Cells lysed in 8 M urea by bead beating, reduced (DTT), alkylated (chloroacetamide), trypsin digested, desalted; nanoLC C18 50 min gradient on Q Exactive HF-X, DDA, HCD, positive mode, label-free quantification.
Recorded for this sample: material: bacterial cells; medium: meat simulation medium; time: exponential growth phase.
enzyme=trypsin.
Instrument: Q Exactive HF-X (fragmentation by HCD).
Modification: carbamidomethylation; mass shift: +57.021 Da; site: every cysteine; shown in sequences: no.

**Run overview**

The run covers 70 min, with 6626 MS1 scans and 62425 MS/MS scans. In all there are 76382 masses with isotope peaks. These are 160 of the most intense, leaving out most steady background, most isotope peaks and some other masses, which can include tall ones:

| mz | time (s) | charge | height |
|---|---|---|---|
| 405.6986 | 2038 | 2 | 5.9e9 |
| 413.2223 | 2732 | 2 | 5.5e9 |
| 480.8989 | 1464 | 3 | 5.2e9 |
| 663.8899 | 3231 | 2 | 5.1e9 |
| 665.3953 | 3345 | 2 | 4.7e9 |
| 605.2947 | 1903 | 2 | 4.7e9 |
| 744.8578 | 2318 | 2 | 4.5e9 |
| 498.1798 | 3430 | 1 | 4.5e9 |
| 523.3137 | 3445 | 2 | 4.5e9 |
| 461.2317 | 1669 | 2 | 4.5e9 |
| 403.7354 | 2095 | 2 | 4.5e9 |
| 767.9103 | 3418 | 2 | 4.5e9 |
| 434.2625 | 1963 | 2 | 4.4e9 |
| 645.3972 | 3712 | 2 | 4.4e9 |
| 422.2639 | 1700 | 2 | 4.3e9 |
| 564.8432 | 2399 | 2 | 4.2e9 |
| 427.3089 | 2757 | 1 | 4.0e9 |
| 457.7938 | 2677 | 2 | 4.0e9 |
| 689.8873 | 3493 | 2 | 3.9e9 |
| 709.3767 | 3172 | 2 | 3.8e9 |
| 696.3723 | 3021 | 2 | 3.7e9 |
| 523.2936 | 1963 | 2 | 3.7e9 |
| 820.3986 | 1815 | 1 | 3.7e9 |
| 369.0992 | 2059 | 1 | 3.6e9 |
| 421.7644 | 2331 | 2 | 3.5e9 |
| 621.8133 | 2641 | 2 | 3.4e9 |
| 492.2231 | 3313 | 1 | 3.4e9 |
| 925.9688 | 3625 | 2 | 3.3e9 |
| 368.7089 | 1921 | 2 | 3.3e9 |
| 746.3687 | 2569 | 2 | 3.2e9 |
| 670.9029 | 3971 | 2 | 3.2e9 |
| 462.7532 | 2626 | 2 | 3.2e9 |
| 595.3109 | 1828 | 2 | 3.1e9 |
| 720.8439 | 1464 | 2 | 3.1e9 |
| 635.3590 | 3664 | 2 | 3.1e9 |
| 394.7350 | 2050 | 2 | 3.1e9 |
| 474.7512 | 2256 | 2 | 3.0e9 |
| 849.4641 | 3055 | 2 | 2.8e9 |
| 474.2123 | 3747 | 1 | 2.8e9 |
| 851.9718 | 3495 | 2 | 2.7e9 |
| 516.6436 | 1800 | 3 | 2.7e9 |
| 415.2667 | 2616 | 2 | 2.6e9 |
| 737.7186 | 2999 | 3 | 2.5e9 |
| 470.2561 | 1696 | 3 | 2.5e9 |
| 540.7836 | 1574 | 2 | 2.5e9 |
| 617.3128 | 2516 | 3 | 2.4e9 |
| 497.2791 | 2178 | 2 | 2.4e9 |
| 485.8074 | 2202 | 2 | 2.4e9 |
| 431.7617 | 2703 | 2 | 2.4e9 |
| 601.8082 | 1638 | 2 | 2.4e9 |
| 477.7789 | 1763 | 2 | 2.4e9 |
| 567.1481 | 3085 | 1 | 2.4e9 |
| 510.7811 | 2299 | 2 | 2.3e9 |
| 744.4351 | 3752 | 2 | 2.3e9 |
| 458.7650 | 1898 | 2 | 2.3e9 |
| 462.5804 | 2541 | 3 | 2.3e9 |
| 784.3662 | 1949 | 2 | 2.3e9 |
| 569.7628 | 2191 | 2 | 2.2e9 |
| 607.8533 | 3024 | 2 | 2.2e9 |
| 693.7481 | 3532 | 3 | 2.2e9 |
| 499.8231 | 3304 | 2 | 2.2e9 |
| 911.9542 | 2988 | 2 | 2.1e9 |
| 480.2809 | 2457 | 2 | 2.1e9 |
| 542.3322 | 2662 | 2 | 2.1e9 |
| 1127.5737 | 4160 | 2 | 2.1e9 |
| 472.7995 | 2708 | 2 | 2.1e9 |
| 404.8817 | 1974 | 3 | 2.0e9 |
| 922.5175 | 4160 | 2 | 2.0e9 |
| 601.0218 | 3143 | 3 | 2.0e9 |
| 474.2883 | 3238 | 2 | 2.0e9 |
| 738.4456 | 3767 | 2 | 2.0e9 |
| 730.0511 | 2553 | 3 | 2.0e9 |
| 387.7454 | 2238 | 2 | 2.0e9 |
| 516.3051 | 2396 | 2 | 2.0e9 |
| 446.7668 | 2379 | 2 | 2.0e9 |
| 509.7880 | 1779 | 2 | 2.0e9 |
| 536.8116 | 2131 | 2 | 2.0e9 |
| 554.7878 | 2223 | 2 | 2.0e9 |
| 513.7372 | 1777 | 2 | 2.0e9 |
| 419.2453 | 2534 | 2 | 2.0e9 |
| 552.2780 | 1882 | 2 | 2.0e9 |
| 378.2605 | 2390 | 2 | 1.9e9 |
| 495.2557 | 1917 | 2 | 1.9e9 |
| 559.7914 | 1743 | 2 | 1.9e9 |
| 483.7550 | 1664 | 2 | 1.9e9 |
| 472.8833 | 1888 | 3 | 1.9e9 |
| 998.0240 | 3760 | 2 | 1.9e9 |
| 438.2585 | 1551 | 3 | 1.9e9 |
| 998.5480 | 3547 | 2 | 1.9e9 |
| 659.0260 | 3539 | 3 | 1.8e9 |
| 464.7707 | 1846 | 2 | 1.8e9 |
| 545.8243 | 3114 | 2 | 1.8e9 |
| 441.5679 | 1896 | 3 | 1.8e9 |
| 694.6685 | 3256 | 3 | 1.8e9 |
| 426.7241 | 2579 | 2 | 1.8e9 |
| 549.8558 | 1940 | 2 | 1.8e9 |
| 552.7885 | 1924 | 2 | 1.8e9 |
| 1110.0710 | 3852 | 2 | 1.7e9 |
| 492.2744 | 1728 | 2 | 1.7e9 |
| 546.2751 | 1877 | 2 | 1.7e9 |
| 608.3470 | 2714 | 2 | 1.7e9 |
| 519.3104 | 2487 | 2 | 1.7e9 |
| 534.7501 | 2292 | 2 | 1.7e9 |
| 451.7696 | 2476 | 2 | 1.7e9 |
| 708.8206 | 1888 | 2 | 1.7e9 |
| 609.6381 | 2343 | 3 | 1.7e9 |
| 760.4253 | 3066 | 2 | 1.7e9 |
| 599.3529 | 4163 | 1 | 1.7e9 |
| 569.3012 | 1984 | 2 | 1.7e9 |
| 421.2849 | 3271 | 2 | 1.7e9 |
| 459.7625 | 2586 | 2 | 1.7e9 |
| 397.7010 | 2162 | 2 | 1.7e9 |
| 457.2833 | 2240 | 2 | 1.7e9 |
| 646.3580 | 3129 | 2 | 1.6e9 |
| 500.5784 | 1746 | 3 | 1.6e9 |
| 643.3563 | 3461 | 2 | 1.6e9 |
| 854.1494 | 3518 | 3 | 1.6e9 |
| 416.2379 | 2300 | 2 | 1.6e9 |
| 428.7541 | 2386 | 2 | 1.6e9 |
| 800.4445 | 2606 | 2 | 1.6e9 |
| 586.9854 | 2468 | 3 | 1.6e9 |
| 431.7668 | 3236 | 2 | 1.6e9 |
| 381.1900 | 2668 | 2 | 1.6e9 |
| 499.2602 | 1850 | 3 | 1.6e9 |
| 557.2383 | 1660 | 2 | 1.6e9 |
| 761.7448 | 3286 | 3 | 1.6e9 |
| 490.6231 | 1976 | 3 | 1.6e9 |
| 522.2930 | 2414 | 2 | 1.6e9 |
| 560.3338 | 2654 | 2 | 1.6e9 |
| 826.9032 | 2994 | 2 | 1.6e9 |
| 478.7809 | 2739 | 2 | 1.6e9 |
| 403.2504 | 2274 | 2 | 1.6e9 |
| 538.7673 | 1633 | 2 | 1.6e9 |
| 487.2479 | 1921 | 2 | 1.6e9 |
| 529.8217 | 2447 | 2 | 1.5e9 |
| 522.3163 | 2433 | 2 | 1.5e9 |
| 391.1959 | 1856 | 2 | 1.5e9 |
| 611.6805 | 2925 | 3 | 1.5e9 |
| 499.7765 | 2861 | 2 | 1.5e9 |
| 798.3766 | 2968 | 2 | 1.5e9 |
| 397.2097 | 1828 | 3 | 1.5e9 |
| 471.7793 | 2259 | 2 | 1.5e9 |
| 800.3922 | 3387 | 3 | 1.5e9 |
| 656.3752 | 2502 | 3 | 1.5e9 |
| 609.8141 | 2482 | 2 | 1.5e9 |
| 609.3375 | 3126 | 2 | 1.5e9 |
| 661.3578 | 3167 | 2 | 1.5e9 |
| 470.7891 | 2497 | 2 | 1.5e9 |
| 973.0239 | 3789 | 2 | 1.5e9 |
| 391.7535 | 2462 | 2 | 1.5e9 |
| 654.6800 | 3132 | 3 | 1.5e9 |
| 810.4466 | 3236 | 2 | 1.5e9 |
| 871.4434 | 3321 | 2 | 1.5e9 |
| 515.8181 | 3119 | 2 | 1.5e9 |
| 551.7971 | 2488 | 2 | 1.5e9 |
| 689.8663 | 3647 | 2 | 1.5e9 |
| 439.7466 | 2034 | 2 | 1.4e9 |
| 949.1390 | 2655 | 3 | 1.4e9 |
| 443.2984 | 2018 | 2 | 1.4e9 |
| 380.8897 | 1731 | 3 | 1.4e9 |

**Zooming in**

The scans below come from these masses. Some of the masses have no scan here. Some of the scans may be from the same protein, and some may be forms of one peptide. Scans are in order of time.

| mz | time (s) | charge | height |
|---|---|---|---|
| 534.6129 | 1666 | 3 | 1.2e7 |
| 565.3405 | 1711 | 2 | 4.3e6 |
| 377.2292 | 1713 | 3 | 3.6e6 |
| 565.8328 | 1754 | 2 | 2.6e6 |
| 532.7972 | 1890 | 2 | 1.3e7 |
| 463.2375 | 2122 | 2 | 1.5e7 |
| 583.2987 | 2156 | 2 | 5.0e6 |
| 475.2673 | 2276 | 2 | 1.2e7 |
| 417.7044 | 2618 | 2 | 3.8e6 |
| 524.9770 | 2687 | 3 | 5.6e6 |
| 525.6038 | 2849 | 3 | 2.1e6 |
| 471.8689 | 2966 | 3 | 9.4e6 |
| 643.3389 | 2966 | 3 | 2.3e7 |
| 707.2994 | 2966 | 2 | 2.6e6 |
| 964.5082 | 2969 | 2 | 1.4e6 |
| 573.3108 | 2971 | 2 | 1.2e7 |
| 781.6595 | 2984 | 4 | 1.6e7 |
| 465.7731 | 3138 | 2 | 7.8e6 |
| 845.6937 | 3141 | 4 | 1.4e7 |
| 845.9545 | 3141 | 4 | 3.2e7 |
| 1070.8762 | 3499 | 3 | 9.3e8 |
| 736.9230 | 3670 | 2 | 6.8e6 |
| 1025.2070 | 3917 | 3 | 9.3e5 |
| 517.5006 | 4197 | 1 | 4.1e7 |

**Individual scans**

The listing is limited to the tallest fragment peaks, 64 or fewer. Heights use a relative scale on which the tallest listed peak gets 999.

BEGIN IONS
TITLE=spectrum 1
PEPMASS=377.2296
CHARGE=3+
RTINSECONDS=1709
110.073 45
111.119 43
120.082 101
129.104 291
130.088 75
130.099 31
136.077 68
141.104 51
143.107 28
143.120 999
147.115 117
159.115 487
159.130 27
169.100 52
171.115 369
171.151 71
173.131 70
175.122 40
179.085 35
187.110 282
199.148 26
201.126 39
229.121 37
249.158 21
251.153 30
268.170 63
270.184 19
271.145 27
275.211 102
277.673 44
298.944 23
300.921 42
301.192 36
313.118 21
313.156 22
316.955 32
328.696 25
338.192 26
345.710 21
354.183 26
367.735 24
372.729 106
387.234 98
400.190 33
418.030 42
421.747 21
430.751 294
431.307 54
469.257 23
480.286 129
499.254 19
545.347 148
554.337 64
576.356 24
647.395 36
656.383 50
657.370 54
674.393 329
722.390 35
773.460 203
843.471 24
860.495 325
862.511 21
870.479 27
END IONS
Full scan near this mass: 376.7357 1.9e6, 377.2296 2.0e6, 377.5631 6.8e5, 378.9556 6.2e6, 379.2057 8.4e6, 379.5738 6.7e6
Ions assigned: {"y1 +K": 147.115, "y2 +K": 275.211, "y4 +GV": 431.307, "y5 +N": 545.347, "y6 +E": 674.393, "y7 +V": 773.460, "y7++": 387.234, "y8 +S": 860.495, "y8++": 430.751, "y9++ +V": 480.286, "b2 +AV": 171.115, "b3 +V": 270.184, "y1-H2O": 129.104, "y1-NH3": 130.088, "y6-H2O": 656.383, "y6-NH3": 657.370, "y6-H2O++": 328.696, "y8-NH3": 843.471, "y8-H2O++": 421.747, "a2": 143.120, "VS-CO internal": 159.115, "VS-H2O internal": 169.100, "VV-CO internal": 171.151, "VS internal": 187.110, "VV internal": 199.148, "VE-CO internal": 201.126, "VE internal": 229.121, "NGV internal": 271.145, "VENG internal": 400.190}
Match: AVVSVENGVKK (high, 99%)
From: CdaR family protein (RAK27_02350, A0AAW9K137)

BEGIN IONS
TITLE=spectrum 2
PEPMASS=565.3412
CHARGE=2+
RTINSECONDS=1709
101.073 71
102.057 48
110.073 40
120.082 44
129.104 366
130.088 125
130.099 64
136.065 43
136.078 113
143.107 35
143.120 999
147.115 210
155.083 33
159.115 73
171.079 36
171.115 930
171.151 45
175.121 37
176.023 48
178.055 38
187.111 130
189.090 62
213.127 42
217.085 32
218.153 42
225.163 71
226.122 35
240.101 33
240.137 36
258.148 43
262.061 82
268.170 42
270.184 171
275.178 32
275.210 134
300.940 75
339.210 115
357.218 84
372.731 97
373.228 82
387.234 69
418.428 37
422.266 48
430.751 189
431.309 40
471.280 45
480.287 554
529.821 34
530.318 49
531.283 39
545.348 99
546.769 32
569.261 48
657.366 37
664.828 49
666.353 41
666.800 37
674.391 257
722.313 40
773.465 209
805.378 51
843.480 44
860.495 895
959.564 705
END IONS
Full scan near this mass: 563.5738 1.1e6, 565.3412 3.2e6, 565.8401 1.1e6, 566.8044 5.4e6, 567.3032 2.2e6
The same neutral mass as scan 1, in a different charge state and at about the same time. The peaks in common include that scan's y2, y5, y6, y7, y7++, y8, y8++ and y9++.
Ions assigned: {"y1 +K": 147.115, "y2 +K": 275.210, "y5 +NGV": 545.348, "y6 +E": 674.391, "y7 +V": 773.465, "y7++": 387.234, "y8 +S": 860.495, "y8++": 430.751, "y9 +V": 959.564, "y9++": 480.287, "y10++ +V": 529.821, "b2 +AV": 171.115, "b3 +V": 270.184, "b4 +S": 357.218, "y1-H2O": 129.104, "y1-NH3": 130.088, "y6-NH3": 657.366, "y9-H2O++": 471.280, "b4-H2O": 339.210, "a2": 143.120, "VS-CO internal": 159.115, "VS internal": 187.111, "imm(E)": 102.057}
Match: AVVSVENGVKK (high, 99%)
From: CdaR family protein (RAK27_02350, A0AAW9K137)

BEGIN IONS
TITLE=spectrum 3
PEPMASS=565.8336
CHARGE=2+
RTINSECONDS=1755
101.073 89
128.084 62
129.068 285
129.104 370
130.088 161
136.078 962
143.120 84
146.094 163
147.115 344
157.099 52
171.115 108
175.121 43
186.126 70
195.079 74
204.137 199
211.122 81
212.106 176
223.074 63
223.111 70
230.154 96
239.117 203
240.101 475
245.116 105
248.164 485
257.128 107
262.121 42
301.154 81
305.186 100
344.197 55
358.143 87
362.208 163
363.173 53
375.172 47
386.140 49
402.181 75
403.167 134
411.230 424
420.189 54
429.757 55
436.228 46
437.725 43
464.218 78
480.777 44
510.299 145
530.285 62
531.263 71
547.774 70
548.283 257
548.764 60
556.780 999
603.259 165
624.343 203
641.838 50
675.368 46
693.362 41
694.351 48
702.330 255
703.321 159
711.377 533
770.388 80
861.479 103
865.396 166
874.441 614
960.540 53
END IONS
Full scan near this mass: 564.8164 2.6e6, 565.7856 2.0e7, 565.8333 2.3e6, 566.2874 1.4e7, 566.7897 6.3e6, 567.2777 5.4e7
Ions assigned: {"y1 +K": 147.115, "y8": 861.479, "y9 +V": 960.540, "y9++": 480.777, "b2 +AV": 171.115, "y1-H2O": 129.104, "y1-NH3": 130.088, "a2": 143.120}
Match: AVVSVEN[Deamidated]GVKK (low, 45%); else something else (low, 55%)
From: CdaR family protein (RAK27_02350, A0AAW9K137), if the peptide is right

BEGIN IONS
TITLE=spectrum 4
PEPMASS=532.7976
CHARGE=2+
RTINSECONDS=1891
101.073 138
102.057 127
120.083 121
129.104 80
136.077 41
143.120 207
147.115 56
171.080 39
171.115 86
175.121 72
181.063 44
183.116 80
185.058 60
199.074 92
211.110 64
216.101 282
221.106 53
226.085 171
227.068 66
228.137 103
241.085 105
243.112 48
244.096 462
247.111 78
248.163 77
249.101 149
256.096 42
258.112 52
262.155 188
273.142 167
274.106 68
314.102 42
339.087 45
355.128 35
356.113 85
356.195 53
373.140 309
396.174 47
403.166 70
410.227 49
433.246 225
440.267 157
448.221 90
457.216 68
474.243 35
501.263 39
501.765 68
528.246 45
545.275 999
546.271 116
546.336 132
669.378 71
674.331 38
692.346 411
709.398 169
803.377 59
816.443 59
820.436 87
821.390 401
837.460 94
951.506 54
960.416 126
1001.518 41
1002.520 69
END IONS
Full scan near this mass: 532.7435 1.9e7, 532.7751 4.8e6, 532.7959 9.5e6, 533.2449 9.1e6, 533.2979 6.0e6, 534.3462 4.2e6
Ions assigned: {"y1 +K": 147.115, "y2 +T": 248.163, "y4 +GQ": 433.246, "y5 +I": 546.336, "y6 +Y": 709.398, "y7 +Q": 837.460, "y8 +N": 951.506, "b2 +LN": 228.137, "b3 +Q": 356.195, "y1-H2O": 129.104, "y7-NH3": 820.436, "y7-H2O++": 410.227, "b2-NH3": 211.110, "imm(Q)": 101.073, "imm(Y)": 136.077}
Match: LNQYIGQTK (fairly high, 90%)
From: Holliday junction branch migration complex subunit RuvB (ruvB, A0AAW9JP92)
Probable second peptide in the scan: NEEFPGESR/2 at m/z 532.74, with y1 175.121, b2 244.096, y2 262.155, b3 373.140, y4 448.221, y5 545.275, y6 692.346, y7 821.390

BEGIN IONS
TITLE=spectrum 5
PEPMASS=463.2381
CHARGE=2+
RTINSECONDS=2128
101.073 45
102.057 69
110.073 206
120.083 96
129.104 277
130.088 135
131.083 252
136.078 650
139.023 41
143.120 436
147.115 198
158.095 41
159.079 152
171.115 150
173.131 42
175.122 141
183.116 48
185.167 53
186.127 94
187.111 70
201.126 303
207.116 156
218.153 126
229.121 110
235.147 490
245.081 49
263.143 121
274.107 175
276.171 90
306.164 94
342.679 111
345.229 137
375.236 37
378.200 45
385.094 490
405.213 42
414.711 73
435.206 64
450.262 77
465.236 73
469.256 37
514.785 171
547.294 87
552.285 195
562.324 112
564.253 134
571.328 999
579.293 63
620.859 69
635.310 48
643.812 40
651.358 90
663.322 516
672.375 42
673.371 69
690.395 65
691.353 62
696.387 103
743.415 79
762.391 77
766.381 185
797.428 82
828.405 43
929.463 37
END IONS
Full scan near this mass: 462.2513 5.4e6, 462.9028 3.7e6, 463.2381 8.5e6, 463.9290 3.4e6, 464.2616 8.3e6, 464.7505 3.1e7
Ions assigned: {"y1 +R": 175.122, "y2 +T": 276.171, "y3 +E": 405.213, "y4 +F": 552.285, "y5 +V": 651.358, "y6 +D": 766.381, "b2 +SA": 159.079, "b3 +D": 274.107, "y1-NH3": 158.095, "a2": 131.083, "imm(E)": 102.057, "imm(F)": 120.083}
Match: SADVFETR as its M+1 isotope (fairly high, 90%)
From: Holliday junction branch migration complex subunit RuvB (ruvB, A0AAW9JP92)

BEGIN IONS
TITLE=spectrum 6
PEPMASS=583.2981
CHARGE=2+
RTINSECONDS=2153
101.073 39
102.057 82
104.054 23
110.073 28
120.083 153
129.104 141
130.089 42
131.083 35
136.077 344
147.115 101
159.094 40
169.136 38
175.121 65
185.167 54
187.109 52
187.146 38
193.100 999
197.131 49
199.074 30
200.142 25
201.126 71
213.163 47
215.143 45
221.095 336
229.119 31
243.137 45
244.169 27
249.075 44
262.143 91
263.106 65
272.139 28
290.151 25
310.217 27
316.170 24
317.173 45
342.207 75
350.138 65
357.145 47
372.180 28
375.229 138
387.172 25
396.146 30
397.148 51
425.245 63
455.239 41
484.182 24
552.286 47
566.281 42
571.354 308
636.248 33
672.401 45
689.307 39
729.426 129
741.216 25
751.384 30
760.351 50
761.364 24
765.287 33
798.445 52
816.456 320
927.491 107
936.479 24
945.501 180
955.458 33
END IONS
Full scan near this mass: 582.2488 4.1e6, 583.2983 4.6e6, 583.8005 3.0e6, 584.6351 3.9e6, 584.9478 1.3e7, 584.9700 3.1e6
Ions assigned: {"y1 +K": 147.115, "y2 +D": 262.143, "y3 +L": 375.229, "y5 +PV": 571.354, "y6 +T": 672.401, "y7 +G": 729.426, "y8 +S": 816.456, "y9 +E": 945.501, "b2 +GY": 221.095, "b3 +E": 350.138, "y1-H2O": 129.104, "y1-NH3": 130.089, "y8-H2O": 798.445, "y9-H2O": 927.491, "a2": 193.100, "PV-CO internal": 169.136, "VL-CO internal": 185.167, "PV internal": 197.131, "LD-CO internal": 201.126, "VL internal": 213.163, "LD internal": 229.119, "PVL internal": 310.217, "PVLD internal": 425.245, "imm(E)": 102.057, "imm(Y)": 136.077}
Match: GYESGTPVLDK (high, 99%)
From: CdaR family protein (RAK27_02350, A0AAW9K137)

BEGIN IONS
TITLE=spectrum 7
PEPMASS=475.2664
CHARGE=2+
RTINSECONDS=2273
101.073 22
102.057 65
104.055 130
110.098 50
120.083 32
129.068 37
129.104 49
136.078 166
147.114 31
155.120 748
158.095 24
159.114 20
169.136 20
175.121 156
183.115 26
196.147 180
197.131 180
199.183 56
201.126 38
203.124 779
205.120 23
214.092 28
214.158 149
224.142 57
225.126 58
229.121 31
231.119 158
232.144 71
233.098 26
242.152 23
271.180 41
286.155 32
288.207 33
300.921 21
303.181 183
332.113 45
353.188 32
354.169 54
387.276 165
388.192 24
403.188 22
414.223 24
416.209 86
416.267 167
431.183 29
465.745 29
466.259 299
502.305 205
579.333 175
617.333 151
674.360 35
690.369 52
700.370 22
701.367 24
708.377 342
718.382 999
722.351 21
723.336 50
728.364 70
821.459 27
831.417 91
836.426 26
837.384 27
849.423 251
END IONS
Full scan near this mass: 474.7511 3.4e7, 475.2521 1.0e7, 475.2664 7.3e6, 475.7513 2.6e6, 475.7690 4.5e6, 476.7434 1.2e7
Ions assigned: {"y1 +R": 175.121, "y2 +G": 232.144, "y3 +A": 303.181, "y4 +L": 416.267, "y5 +Y": 579.333, "y6 +E": 708.377, "y7 +I": 821.459, "b2 +QI": 242.152, "b6": 718.382, "y1-NH3": 158.095, "y3-NH3": 286.155, "y6-H2O": 690.369, "b2-H2O": 224.142, "b2-NH3": 225.126, "b3-H2O": 353.188, "b3-NH3": 354.169, "b6-H2O": 700.370, "a1": 101.073, "a2": 214.158, "parent-H2O++": 466.259, "AG internal": 129.068, "imm(E)": 102.057, "imm(Y)": 136.078}
Match: QIEYLAGR (high, 99%)
From: Holo-[acyl-carrier-protein] synthase (acpS, A0AAW9JQR2)
Probable second peptide in the scan: VMTDDVIR/2 at m/z 474.75, with b2 231.119, y2 288.207, y3 387.276, y4 502.305, y5 617.333, y7 849.423

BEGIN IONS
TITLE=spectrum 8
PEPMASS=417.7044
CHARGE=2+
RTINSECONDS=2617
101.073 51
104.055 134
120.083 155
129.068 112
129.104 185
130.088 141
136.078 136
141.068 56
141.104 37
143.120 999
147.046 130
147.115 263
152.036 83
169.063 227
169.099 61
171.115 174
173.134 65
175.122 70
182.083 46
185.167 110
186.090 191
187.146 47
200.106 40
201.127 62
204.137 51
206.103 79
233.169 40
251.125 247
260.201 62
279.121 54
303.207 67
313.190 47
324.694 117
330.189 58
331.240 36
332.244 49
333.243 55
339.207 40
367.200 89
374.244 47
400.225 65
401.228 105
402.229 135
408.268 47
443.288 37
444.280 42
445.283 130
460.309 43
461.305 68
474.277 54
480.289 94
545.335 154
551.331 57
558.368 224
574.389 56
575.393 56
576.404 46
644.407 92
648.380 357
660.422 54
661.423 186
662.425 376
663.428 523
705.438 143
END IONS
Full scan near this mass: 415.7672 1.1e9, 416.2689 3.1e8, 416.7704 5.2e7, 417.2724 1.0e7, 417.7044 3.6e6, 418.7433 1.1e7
Ions assigned: no ion series assigned
Match: unassigned

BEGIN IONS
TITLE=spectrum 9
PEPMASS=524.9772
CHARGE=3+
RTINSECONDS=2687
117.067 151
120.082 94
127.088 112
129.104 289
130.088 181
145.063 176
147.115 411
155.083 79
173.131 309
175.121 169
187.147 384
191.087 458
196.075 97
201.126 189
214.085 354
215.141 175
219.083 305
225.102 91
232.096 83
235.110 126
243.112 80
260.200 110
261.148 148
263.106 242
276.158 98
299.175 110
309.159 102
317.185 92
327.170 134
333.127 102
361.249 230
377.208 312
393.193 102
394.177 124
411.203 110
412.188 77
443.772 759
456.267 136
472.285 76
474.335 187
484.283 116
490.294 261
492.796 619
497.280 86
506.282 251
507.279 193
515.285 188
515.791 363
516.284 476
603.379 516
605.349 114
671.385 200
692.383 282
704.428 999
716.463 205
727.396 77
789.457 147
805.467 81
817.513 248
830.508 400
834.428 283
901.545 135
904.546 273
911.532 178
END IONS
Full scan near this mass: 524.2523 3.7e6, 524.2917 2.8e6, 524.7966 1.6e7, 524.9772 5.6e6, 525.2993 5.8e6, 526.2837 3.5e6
Ions assigned: no ion series assigned
Match: none found

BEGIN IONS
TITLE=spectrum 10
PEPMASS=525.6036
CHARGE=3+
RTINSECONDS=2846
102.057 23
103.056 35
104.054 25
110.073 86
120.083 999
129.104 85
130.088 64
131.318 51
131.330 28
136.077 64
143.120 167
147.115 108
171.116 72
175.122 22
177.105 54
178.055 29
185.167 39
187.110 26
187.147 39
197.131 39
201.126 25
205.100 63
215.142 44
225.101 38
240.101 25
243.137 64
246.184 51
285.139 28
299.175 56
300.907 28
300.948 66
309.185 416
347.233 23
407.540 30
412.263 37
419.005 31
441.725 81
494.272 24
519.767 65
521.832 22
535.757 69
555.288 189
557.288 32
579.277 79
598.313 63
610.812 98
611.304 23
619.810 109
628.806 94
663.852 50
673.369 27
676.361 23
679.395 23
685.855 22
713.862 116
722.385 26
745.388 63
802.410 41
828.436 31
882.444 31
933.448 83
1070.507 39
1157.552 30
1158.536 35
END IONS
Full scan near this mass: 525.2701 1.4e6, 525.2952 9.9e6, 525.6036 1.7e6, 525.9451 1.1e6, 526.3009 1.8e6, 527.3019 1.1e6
Ions assigned: {"y1 +K": 147.115, "y2 +V": 246.184, "y3 +T": 347.233, "y5 +YY": 673.369, "y6 +E": 802.410, "y7 +M": 933.448, "y8 +H": 1070.507, "y8++": 535.757, "y9 +S": 1157.552, "y9++": 579.277, "y10++ +V": 628.806, "y12++ +GI": 713.862, "b2 +FG": 205.100, "y1-H2O": 129.104, "y1-NH3": 130.088, "y10-H2O++": 619.810, "a2": 177.105, "GI-CO internal": 143.120, "GI internal": 171.116, "VS internal": 187.110, "TV internal": 201.126, "SH internal": 225.101, "imm(E)": 102.057, "imm(M)": 104.054, "imm(H)": 110.073, "imm(F)": 120.083, "imm(Y)": 136.077}
Match: FGIVSHMEYYTVK as its M+1 isotope (high, 99%)
From: Holliday junction branch migration complex subunit RuvB (ruvB, A0AAW9JP92)

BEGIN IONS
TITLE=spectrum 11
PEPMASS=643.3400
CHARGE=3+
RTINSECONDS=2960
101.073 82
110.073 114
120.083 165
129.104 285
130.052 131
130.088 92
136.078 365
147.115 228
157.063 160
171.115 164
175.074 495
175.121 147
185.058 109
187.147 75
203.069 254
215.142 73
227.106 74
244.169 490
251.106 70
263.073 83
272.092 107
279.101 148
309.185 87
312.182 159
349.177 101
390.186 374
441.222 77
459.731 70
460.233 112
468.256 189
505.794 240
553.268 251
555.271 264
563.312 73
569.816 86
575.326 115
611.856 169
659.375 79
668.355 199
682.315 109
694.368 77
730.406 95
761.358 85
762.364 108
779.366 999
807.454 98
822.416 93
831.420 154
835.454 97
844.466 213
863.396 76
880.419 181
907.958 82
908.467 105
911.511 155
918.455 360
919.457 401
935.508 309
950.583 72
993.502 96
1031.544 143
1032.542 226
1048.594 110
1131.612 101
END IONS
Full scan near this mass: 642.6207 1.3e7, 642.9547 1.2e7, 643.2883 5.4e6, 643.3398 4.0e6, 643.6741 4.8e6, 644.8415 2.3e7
Ions assigned: {"y1 +K": 147.115, "y3 +SD": 349.177, "y5 +GF": 553.268, "y6 +E": 682.315, "y7 +P": 779.366, "y7++": 390.186, "y8 +T": 880.419, "y9 +L": 993.502, "y12++ +TIQ": 668.355, "y17++": 907.958, "b2 +LG": 171.115, "b7": 694.368, "b8 +I": 807.454, "b9 +Q": 935.508, "b9++": 468.256, "b10 +L": 1048.594, "b11++ +T": 575.326, "y1-H2O": 129.104, "y1-NH3": 130.088, "y7-H2O": 761.358, "y8-NH3": 863.396, "SD-CO internal": 175.074, "SD-H2O internal": 185.058, "TI-CO internal": 187.147, "SD internal": 203.069, "TI internal": 215.142, "PE internal": 227.106, "imm(Q)": 101.073, "imm(H)": 110.073, "imm(F)": 120.083, "y17++ iso1": 908.467}
Match: LGVGEHTIQLTPEGFSDK (high, 99%)
From: CdaR family protein (RAK27_02350, A0AAW9K137)

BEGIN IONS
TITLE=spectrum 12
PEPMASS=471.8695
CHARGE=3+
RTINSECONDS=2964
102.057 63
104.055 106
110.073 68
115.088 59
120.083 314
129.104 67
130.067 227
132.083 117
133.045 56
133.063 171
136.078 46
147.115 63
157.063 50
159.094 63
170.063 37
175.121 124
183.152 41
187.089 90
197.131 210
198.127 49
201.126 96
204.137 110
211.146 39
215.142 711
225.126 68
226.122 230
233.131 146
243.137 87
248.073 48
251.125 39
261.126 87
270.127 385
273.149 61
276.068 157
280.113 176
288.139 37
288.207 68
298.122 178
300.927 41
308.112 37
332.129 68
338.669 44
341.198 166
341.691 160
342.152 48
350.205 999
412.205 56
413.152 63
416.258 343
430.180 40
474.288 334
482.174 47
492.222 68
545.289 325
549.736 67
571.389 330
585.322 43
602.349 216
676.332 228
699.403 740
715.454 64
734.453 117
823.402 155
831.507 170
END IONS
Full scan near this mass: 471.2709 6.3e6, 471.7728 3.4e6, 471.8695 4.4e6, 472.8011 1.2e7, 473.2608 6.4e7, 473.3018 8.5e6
Ions assigned: {"y1 +K": 147.115, "y2 +G": 204.137, "y3 +H": 341.198, "y5 +GF": 545.289, "y5++": 273.149, "y6 +M": 676.332, "y6++": 338.669, "y7 +F": 823.402, "y7++": 412.205, "y8++ +C": 492.222, "y9++ +D": 549.736, "y1-H2O": 129.104, "b2-H2O": 298.122, "b3-H2O": 413.152, "a1": 102.057, "a2": 288.139, "imm(M)": 104.055, "imm(H)": 110.073, "imm(F)": 120.083, "imm(C(cam))": 133.045, "imm(W)": 159.094}
Match: EWDCFMGFHGK (high, 99%)
From: Holo-[acyl-carrier-protein] synthase (acpS, A0AAW9JQR2)

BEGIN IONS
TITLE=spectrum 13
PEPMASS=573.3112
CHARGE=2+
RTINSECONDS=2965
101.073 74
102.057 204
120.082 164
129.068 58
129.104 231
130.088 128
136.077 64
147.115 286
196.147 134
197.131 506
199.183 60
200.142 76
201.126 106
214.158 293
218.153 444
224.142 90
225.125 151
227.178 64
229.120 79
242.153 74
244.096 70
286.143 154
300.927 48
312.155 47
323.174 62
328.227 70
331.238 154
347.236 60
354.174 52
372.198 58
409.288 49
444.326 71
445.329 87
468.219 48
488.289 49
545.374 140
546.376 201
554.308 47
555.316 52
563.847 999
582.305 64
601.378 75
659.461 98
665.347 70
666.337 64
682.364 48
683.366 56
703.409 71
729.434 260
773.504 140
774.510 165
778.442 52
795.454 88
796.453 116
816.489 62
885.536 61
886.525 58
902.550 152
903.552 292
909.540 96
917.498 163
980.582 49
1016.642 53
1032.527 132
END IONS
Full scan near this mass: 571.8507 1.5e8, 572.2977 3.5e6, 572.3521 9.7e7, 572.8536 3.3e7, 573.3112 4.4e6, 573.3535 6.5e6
Ions assigned: {"y4": 488.289, "y5 +L": 601.378, "y7 +GA": 729.434, "y9 +GM": 917.498, "y10 +D": 1032.527, "b2 +ID": 229.120, "b3 +G": 286.143, "a2": 201.126, "imm(E)": 102.057}
Match: IDGMGALEIAR (fairly high, 90%)
From: Holliday junction branch migration complex subunit RuvB (ruvB, A0AAW9JP92)

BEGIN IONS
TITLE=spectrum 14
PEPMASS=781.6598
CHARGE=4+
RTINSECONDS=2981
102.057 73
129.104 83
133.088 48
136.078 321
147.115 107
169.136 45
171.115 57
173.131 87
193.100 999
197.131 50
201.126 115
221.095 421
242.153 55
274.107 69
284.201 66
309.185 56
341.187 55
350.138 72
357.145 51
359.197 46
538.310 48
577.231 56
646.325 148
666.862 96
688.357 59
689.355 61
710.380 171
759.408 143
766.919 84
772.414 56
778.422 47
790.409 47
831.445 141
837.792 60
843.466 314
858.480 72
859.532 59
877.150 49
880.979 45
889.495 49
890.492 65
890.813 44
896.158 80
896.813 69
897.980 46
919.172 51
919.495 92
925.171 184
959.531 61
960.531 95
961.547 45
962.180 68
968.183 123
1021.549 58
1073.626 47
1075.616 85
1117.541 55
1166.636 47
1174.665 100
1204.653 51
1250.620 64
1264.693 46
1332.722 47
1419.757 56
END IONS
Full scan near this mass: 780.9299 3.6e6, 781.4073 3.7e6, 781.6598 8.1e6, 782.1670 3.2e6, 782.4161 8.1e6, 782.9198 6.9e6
Ions assigned: {"y1 +K": 147.115, "y8": 859.532, "y10 +SE": 1075.616, "y10++": 538.310, "y11 +E": 1204.653, "y13 +GA": 1332.722, "y13++": 666.862, "y14 +S": 1419.757, "y14++": 710.380, "y15++ +I": 766.919, "y16++ +E": 831.445, "y17++ +V": 880.979, "y22++": 1166.636, "y24++ +PV": 1264.693, "y24+++": 843.466, "y25+++ +T": 877.150, "y26+++ +G": 896.158, "y27+++ +S": 925.171, "y28+++ +E": 968.183, "b2 +GY": 221.095, "b3 +E": 350.138, "y1-H2O": 129.104, "y4-NH3++": 201.126, "b6-H2O": 577.231, "a2": 193.100, "PV-CO internal": 169.136, "VA internal": 171.115, "PV internal": 197.131, "ESG internal": 274.107, "imm(E)": 102.057, "imm(Y)": 136.078}
Match: GYESGTPVLDKNTVEISGAESEVDKVATVK as its M+1 isotope (high, 98%)
From: CdaR family protein (RAK27_02350, A0AAW9K137)

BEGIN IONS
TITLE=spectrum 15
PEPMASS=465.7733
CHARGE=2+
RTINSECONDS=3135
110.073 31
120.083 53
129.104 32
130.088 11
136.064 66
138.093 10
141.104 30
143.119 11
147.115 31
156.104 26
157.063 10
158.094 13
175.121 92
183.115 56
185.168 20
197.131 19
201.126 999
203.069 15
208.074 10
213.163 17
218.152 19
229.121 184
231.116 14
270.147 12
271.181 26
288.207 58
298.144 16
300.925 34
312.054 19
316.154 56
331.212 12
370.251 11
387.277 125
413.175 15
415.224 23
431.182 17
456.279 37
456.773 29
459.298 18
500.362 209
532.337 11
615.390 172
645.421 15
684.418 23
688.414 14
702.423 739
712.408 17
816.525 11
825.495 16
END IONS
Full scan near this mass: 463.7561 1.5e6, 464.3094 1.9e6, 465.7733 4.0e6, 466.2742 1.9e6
Ions assigned: {"y1 +R": 175.121, "y2 +L": 288.207, "y3 +V": 387.277, "y4 +I": 500.362, "y5 +D": 615.390, "y6 +S": 702.423, "b2 +DL": 229.121, "b3 +S": 316.154, "b4 +D": 431.182, "y1-NH3": 158.094, "y2-NH3": 271.181, "y3-NH3": 370.251, "y6-H2O": 684.418, "b3-H2O": 298.144, "b4-H2O": 413.175, "a2": 201.126, "IV-CO internal": 185.168, "SD internal": 203.069, "IV internal": 213.163, "SDIV internal": 415.224}
Match: DLSDIVLR (high, 99%)
From: Holliday junction branch migration complex subunit RuvB (ruvB, A0AAW9JP92)

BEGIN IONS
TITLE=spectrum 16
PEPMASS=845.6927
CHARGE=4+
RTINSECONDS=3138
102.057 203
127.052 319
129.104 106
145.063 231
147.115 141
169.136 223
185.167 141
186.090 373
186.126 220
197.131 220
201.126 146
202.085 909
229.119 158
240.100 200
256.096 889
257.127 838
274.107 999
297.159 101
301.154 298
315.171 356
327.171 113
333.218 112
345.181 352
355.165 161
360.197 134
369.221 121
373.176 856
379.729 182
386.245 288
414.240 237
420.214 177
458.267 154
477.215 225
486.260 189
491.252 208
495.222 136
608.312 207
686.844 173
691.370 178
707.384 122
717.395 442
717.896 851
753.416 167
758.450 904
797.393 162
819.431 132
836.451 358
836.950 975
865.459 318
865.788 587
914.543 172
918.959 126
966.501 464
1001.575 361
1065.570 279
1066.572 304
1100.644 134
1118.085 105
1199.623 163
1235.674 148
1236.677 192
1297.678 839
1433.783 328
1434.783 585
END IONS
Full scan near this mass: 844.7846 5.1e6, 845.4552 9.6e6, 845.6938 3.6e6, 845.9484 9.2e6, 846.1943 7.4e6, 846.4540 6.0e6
Ions assigned: {"y1 +K": 147.115, "y3 +SV": 333.218, "y7": 758.450, "y7++": 379.729, "y9 +GV": 914.543, "y10 +S": 1001.575, "y11 +V": 1100.644, "y20++": 1118.085, "y21++ +Y": 1199.623, "y23++ +PV": 1297.678, "y23+++": 865.459, "b2 +GS": 145.063, "b3 +E": 274.107, "b4 +V": 373.176, "b5 +I": 486.260, "y1-H2O": 129.104, "b2-H2O": 127.052, "b3-H2O": 256.096, "b4-H2O": 355.165, "a4": 345.181, "a5": 458.267, "ISN-H2O internal": 297.159, "SNV internal": 301.154, "ISN internal": 315.171, "PQT internal": 327.171, "PVY internal": 360.197, "VISN internal": 414.240, "imm(E)": 102.057, "y23+++ iso1": 865.788}
Match: GSEVISNVPVYVDVDHDKYYVSGVPQTVSVK (fairly high, 90%)
From: CdaR family protein (RAK27_02350, A0AAW9K137)

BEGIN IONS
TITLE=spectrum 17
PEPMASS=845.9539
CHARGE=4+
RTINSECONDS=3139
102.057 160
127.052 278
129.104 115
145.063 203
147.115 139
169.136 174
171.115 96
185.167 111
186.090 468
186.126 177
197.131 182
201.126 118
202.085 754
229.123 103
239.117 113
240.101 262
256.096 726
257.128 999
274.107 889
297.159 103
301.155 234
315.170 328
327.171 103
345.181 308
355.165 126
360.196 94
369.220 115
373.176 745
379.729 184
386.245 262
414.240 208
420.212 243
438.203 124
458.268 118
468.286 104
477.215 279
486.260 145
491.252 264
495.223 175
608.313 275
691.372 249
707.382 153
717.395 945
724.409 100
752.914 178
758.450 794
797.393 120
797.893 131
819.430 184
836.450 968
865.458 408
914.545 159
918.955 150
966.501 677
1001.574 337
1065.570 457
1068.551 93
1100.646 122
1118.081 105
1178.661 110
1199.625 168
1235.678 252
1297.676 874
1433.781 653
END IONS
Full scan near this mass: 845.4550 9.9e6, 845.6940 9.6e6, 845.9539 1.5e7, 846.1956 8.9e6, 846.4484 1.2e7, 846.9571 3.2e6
Ions assigned: {"y1 +K": 147.115, "y7": 758.450, "y7++": 379.729, "y9 +GV": 914.545, "y10 +S": 1001.574, "y11 +V": 1100.646, "y19++": 1068.551, "y20++ +V": 1118.081, "y21++ +Y": 1199.625, "y23++ +PV": 1297.676, "y23+++": 865.458, "b2 +GS": 145.063, "b3 +E": 274.107, "b4 +V": 373.176, "b5 +I": 486.260, "y1-H2O": 129.104, "b2-H2O": 127.052, "b3-H2O": 256.096, "b4-H2O": 355.165, "a4": 345.181, "a5": 458.268, "ISN-H2O internal": 297.159, "SNV internal": 301.155, "ISN internal": 315.170, "PQT internal": 327.171, "PVY internal": 360.196, "VISN internal": 414.240, "imm(E)": 102.057}
Match: GSEVISNVPVYVDVDHDKYYVSGVPQTVSVK as its M+1 isotope (fairly high, 85%); else GSEVISN[Deamidated]VPVYVDVDHDKYYVSGVPQTVSVK (very low, 5%)
From: CdaR family protein (RAK27_02350, A0AAW9K137)

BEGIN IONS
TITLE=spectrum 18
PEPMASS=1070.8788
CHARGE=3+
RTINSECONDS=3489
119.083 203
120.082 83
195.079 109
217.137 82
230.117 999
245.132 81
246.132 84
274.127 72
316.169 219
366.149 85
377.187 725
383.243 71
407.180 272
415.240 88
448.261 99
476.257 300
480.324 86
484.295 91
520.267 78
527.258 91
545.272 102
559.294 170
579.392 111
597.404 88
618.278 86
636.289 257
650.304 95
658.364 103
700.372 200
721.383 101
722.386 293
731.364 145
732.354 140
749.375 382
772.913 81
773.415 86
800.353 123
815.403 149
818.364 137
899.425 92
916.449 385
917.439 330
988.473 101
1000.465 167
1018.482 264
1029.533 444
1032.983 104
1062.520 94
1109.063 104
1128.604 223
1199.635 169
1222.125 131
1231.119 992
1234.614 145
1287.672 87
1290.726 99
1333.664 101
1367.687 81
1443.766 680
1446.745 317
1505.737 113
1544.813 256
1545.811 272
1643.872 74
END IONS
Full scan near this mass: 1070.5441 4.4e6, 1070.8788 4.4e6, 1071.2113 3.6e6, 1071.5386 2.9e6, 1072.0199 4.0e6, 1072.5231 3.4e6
Ions assigned: no ion series assigned
Match: unknown

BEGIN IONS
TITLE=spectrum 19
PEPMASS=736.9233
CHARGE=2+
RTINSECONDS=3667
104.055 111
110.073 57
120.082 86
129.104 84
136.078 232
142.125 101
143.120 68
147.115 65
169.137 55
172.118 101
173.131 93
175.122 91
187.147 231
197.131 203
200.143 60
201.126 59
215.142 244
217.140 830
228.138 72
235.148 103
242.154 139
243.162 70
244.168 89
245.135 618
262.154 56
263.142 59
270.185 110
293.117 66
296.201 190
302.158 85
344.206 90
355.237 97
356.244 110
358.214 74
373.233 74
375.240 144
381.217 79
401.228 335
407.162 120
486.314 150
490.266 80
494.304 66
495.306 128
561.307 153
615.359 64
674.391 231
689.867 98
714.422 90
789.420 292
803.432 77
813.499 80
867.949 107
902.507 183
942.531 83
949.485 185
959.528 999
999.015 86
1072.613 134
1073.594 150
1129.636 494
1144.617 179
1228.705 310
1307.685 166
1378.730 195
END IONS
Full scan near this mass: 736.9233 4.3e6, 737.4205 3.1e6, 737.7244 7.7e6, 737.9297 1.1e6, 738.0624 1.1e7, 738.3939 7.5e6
Ions assigned: {"y1 +R": 175.122, "y2 +S": 262.154, "y3 +I": 375.240, "y4 +D": 490.266, "y5 +A": 561.307, "y6 +I": 674.391, "y7 +D": 789.420, "y8 +L": 902.507, "y9 +G": 959.528, "y10 +I": 1072.613, "y11 +G": 1129.636, "y12 +V": 1228.705, "b2 +MI": 245.135, "b3 +V": 344.206, "b4 +G": 401.228, "y3-NH3": 358.214, "a2": 217.140, "a4": 373.233, "IS-CO internal": 173.131, "IS internal": 201.126, "GIG internal": 228.138, "IVG internal": 270.185, "imm(M)": 104.055}
Match: MIVGIGLDIADISR (high, 99%)
From: Holo-[acyl-carrier-protein] synthase (acpS, A0AAW9JQR2)
Probable second peptide in the scan: LTVYENIAYAMEVVEKNPK/3 at m/z 737.72, with y1 147.115, b2 215.142, y2 244.168, y4 486.314, y5 615.359, y6 714.422, y7 813.499, y10 1144.617, y11 1307.685, y12 1378.730

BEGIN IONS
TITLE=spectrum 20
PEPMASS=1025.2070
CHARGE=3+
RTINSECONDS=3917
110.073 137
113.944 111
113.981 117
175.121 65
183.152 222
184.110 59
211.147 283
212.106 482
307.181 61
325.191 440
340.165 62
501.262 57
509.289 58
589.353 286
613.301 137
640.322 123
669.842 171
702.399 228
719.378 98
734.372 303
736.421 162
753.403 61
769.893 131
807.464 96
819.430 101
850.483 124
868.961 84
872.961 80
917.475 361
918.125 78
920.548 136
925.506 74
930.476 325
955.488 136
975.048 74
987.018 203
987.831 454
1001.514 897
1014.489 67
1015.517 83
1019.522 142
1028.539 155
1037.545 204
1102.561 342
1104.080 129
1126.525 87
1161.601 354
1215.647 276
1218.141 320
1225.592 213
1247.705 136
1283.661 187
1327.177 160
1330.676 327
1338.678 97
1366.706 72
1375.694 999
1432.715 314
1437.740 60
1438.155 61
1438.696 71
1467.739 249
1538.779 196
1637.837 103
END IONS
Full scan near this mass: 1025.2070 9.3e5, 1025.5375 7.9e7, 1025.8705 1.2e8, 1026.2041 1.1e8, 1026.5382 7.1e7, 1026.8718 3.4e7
Ions assigned: no ion series assigned
Match: no reliable match

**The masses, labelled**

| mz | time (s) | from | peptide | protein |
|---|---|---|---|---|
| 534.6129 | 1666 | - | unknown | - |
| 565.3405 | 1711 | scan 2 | AVVSVENGVKK | CdaR family protein (A0AAW9K137) |
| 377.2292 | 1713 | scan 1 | AVVSVENGVKK | CdaR family protein (A0AAW9K137) |
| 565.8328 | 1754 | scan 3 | AVVSVEN[Deamidated]GVKK (only a guess) | CdaR family protein (A0AAW9K137), if the peptide is right |
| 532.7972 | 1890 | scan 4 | LNQYIGQTK | ruvB |
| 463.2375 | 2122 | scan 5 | SADVFETR as its M+1 isotope | ruvB |
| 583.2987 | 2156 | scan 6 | GYESGTPVLDK | CdaR family protein (A0AAW9K137) |
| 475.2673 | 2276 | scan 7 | QIEYLAGR | acpS |
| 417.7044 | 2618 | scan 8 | unknown | - |
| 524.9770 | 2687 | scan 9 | unknown | - |
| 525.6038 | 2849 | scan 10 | FGIVSHMEYYTVK as its M+1 isotope | ruvB |
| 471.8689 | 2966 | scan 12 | EWDCFMGFHGK | acpS |
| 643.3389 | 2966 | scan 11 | LGVGEHTIQLTPEGFSDK | CdaR family protein (A0AAW9K137) |
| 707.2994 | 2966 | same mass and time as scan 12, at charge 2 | EWDCFMGFHGK | acpS |
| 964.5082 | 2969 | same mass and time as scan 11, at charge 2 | LGVGEHTIQLTPEGFSDK | CdaR family protein (A0AAW9K137) |
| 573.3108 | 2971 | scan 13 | IDGMGALEIAR | ruvB |
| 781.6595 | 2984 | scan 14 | GYESGTPVLDKNTVEISGAESEVDKVATVK as its M+1 isotope | CdaR family protein (A0AAW9K137) |
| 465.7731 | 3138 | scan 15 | DLSDIVLR | ruvB |
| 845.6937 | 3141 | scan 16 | GSEVISNVPVYVDVDHDKYYVSGVPQTVSVK | CdaR family protein (A0AAW9K137) |
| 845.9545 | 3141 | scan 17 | GSEVISNVPVYVDVDHDKYYVSGVPQTVSVK as its M+1 isotope | CdaR family protein (A0AAW9K137) |
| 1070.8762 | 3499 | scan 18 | unknown | - |
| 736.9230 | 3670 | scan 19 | MIVGIGLDIADISR | acpS |
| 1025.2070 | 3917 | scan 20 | unknown | - |
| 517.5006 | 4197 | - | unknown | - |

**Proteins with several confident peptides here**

- Scans 1, 2, 6, 11, 14, 16 and 17: 5 peptides of CdaR family protein (RAK27_02350, A0AAW9K137). These scans cover residues 48-78, 105-122 and 158-198 of its 380 residues. Scan 3 may belong here too.
- Scans 4, 5, 10, 13 and 15: 5 peptides of Holliday junction branch migration complex subunit RuvB (ruvB, A0AAW9JP92). These scans cover residues 29-37 and 176-215 of its 336 residues.
- Scans 7, 12 and 19: 3 peptides of Holo-[acyl-carrier-protein] synthase (acpS, A0AAW9JQR2). These scans cover residues 1-14, 34-44 and 46-53 of its 116 residues.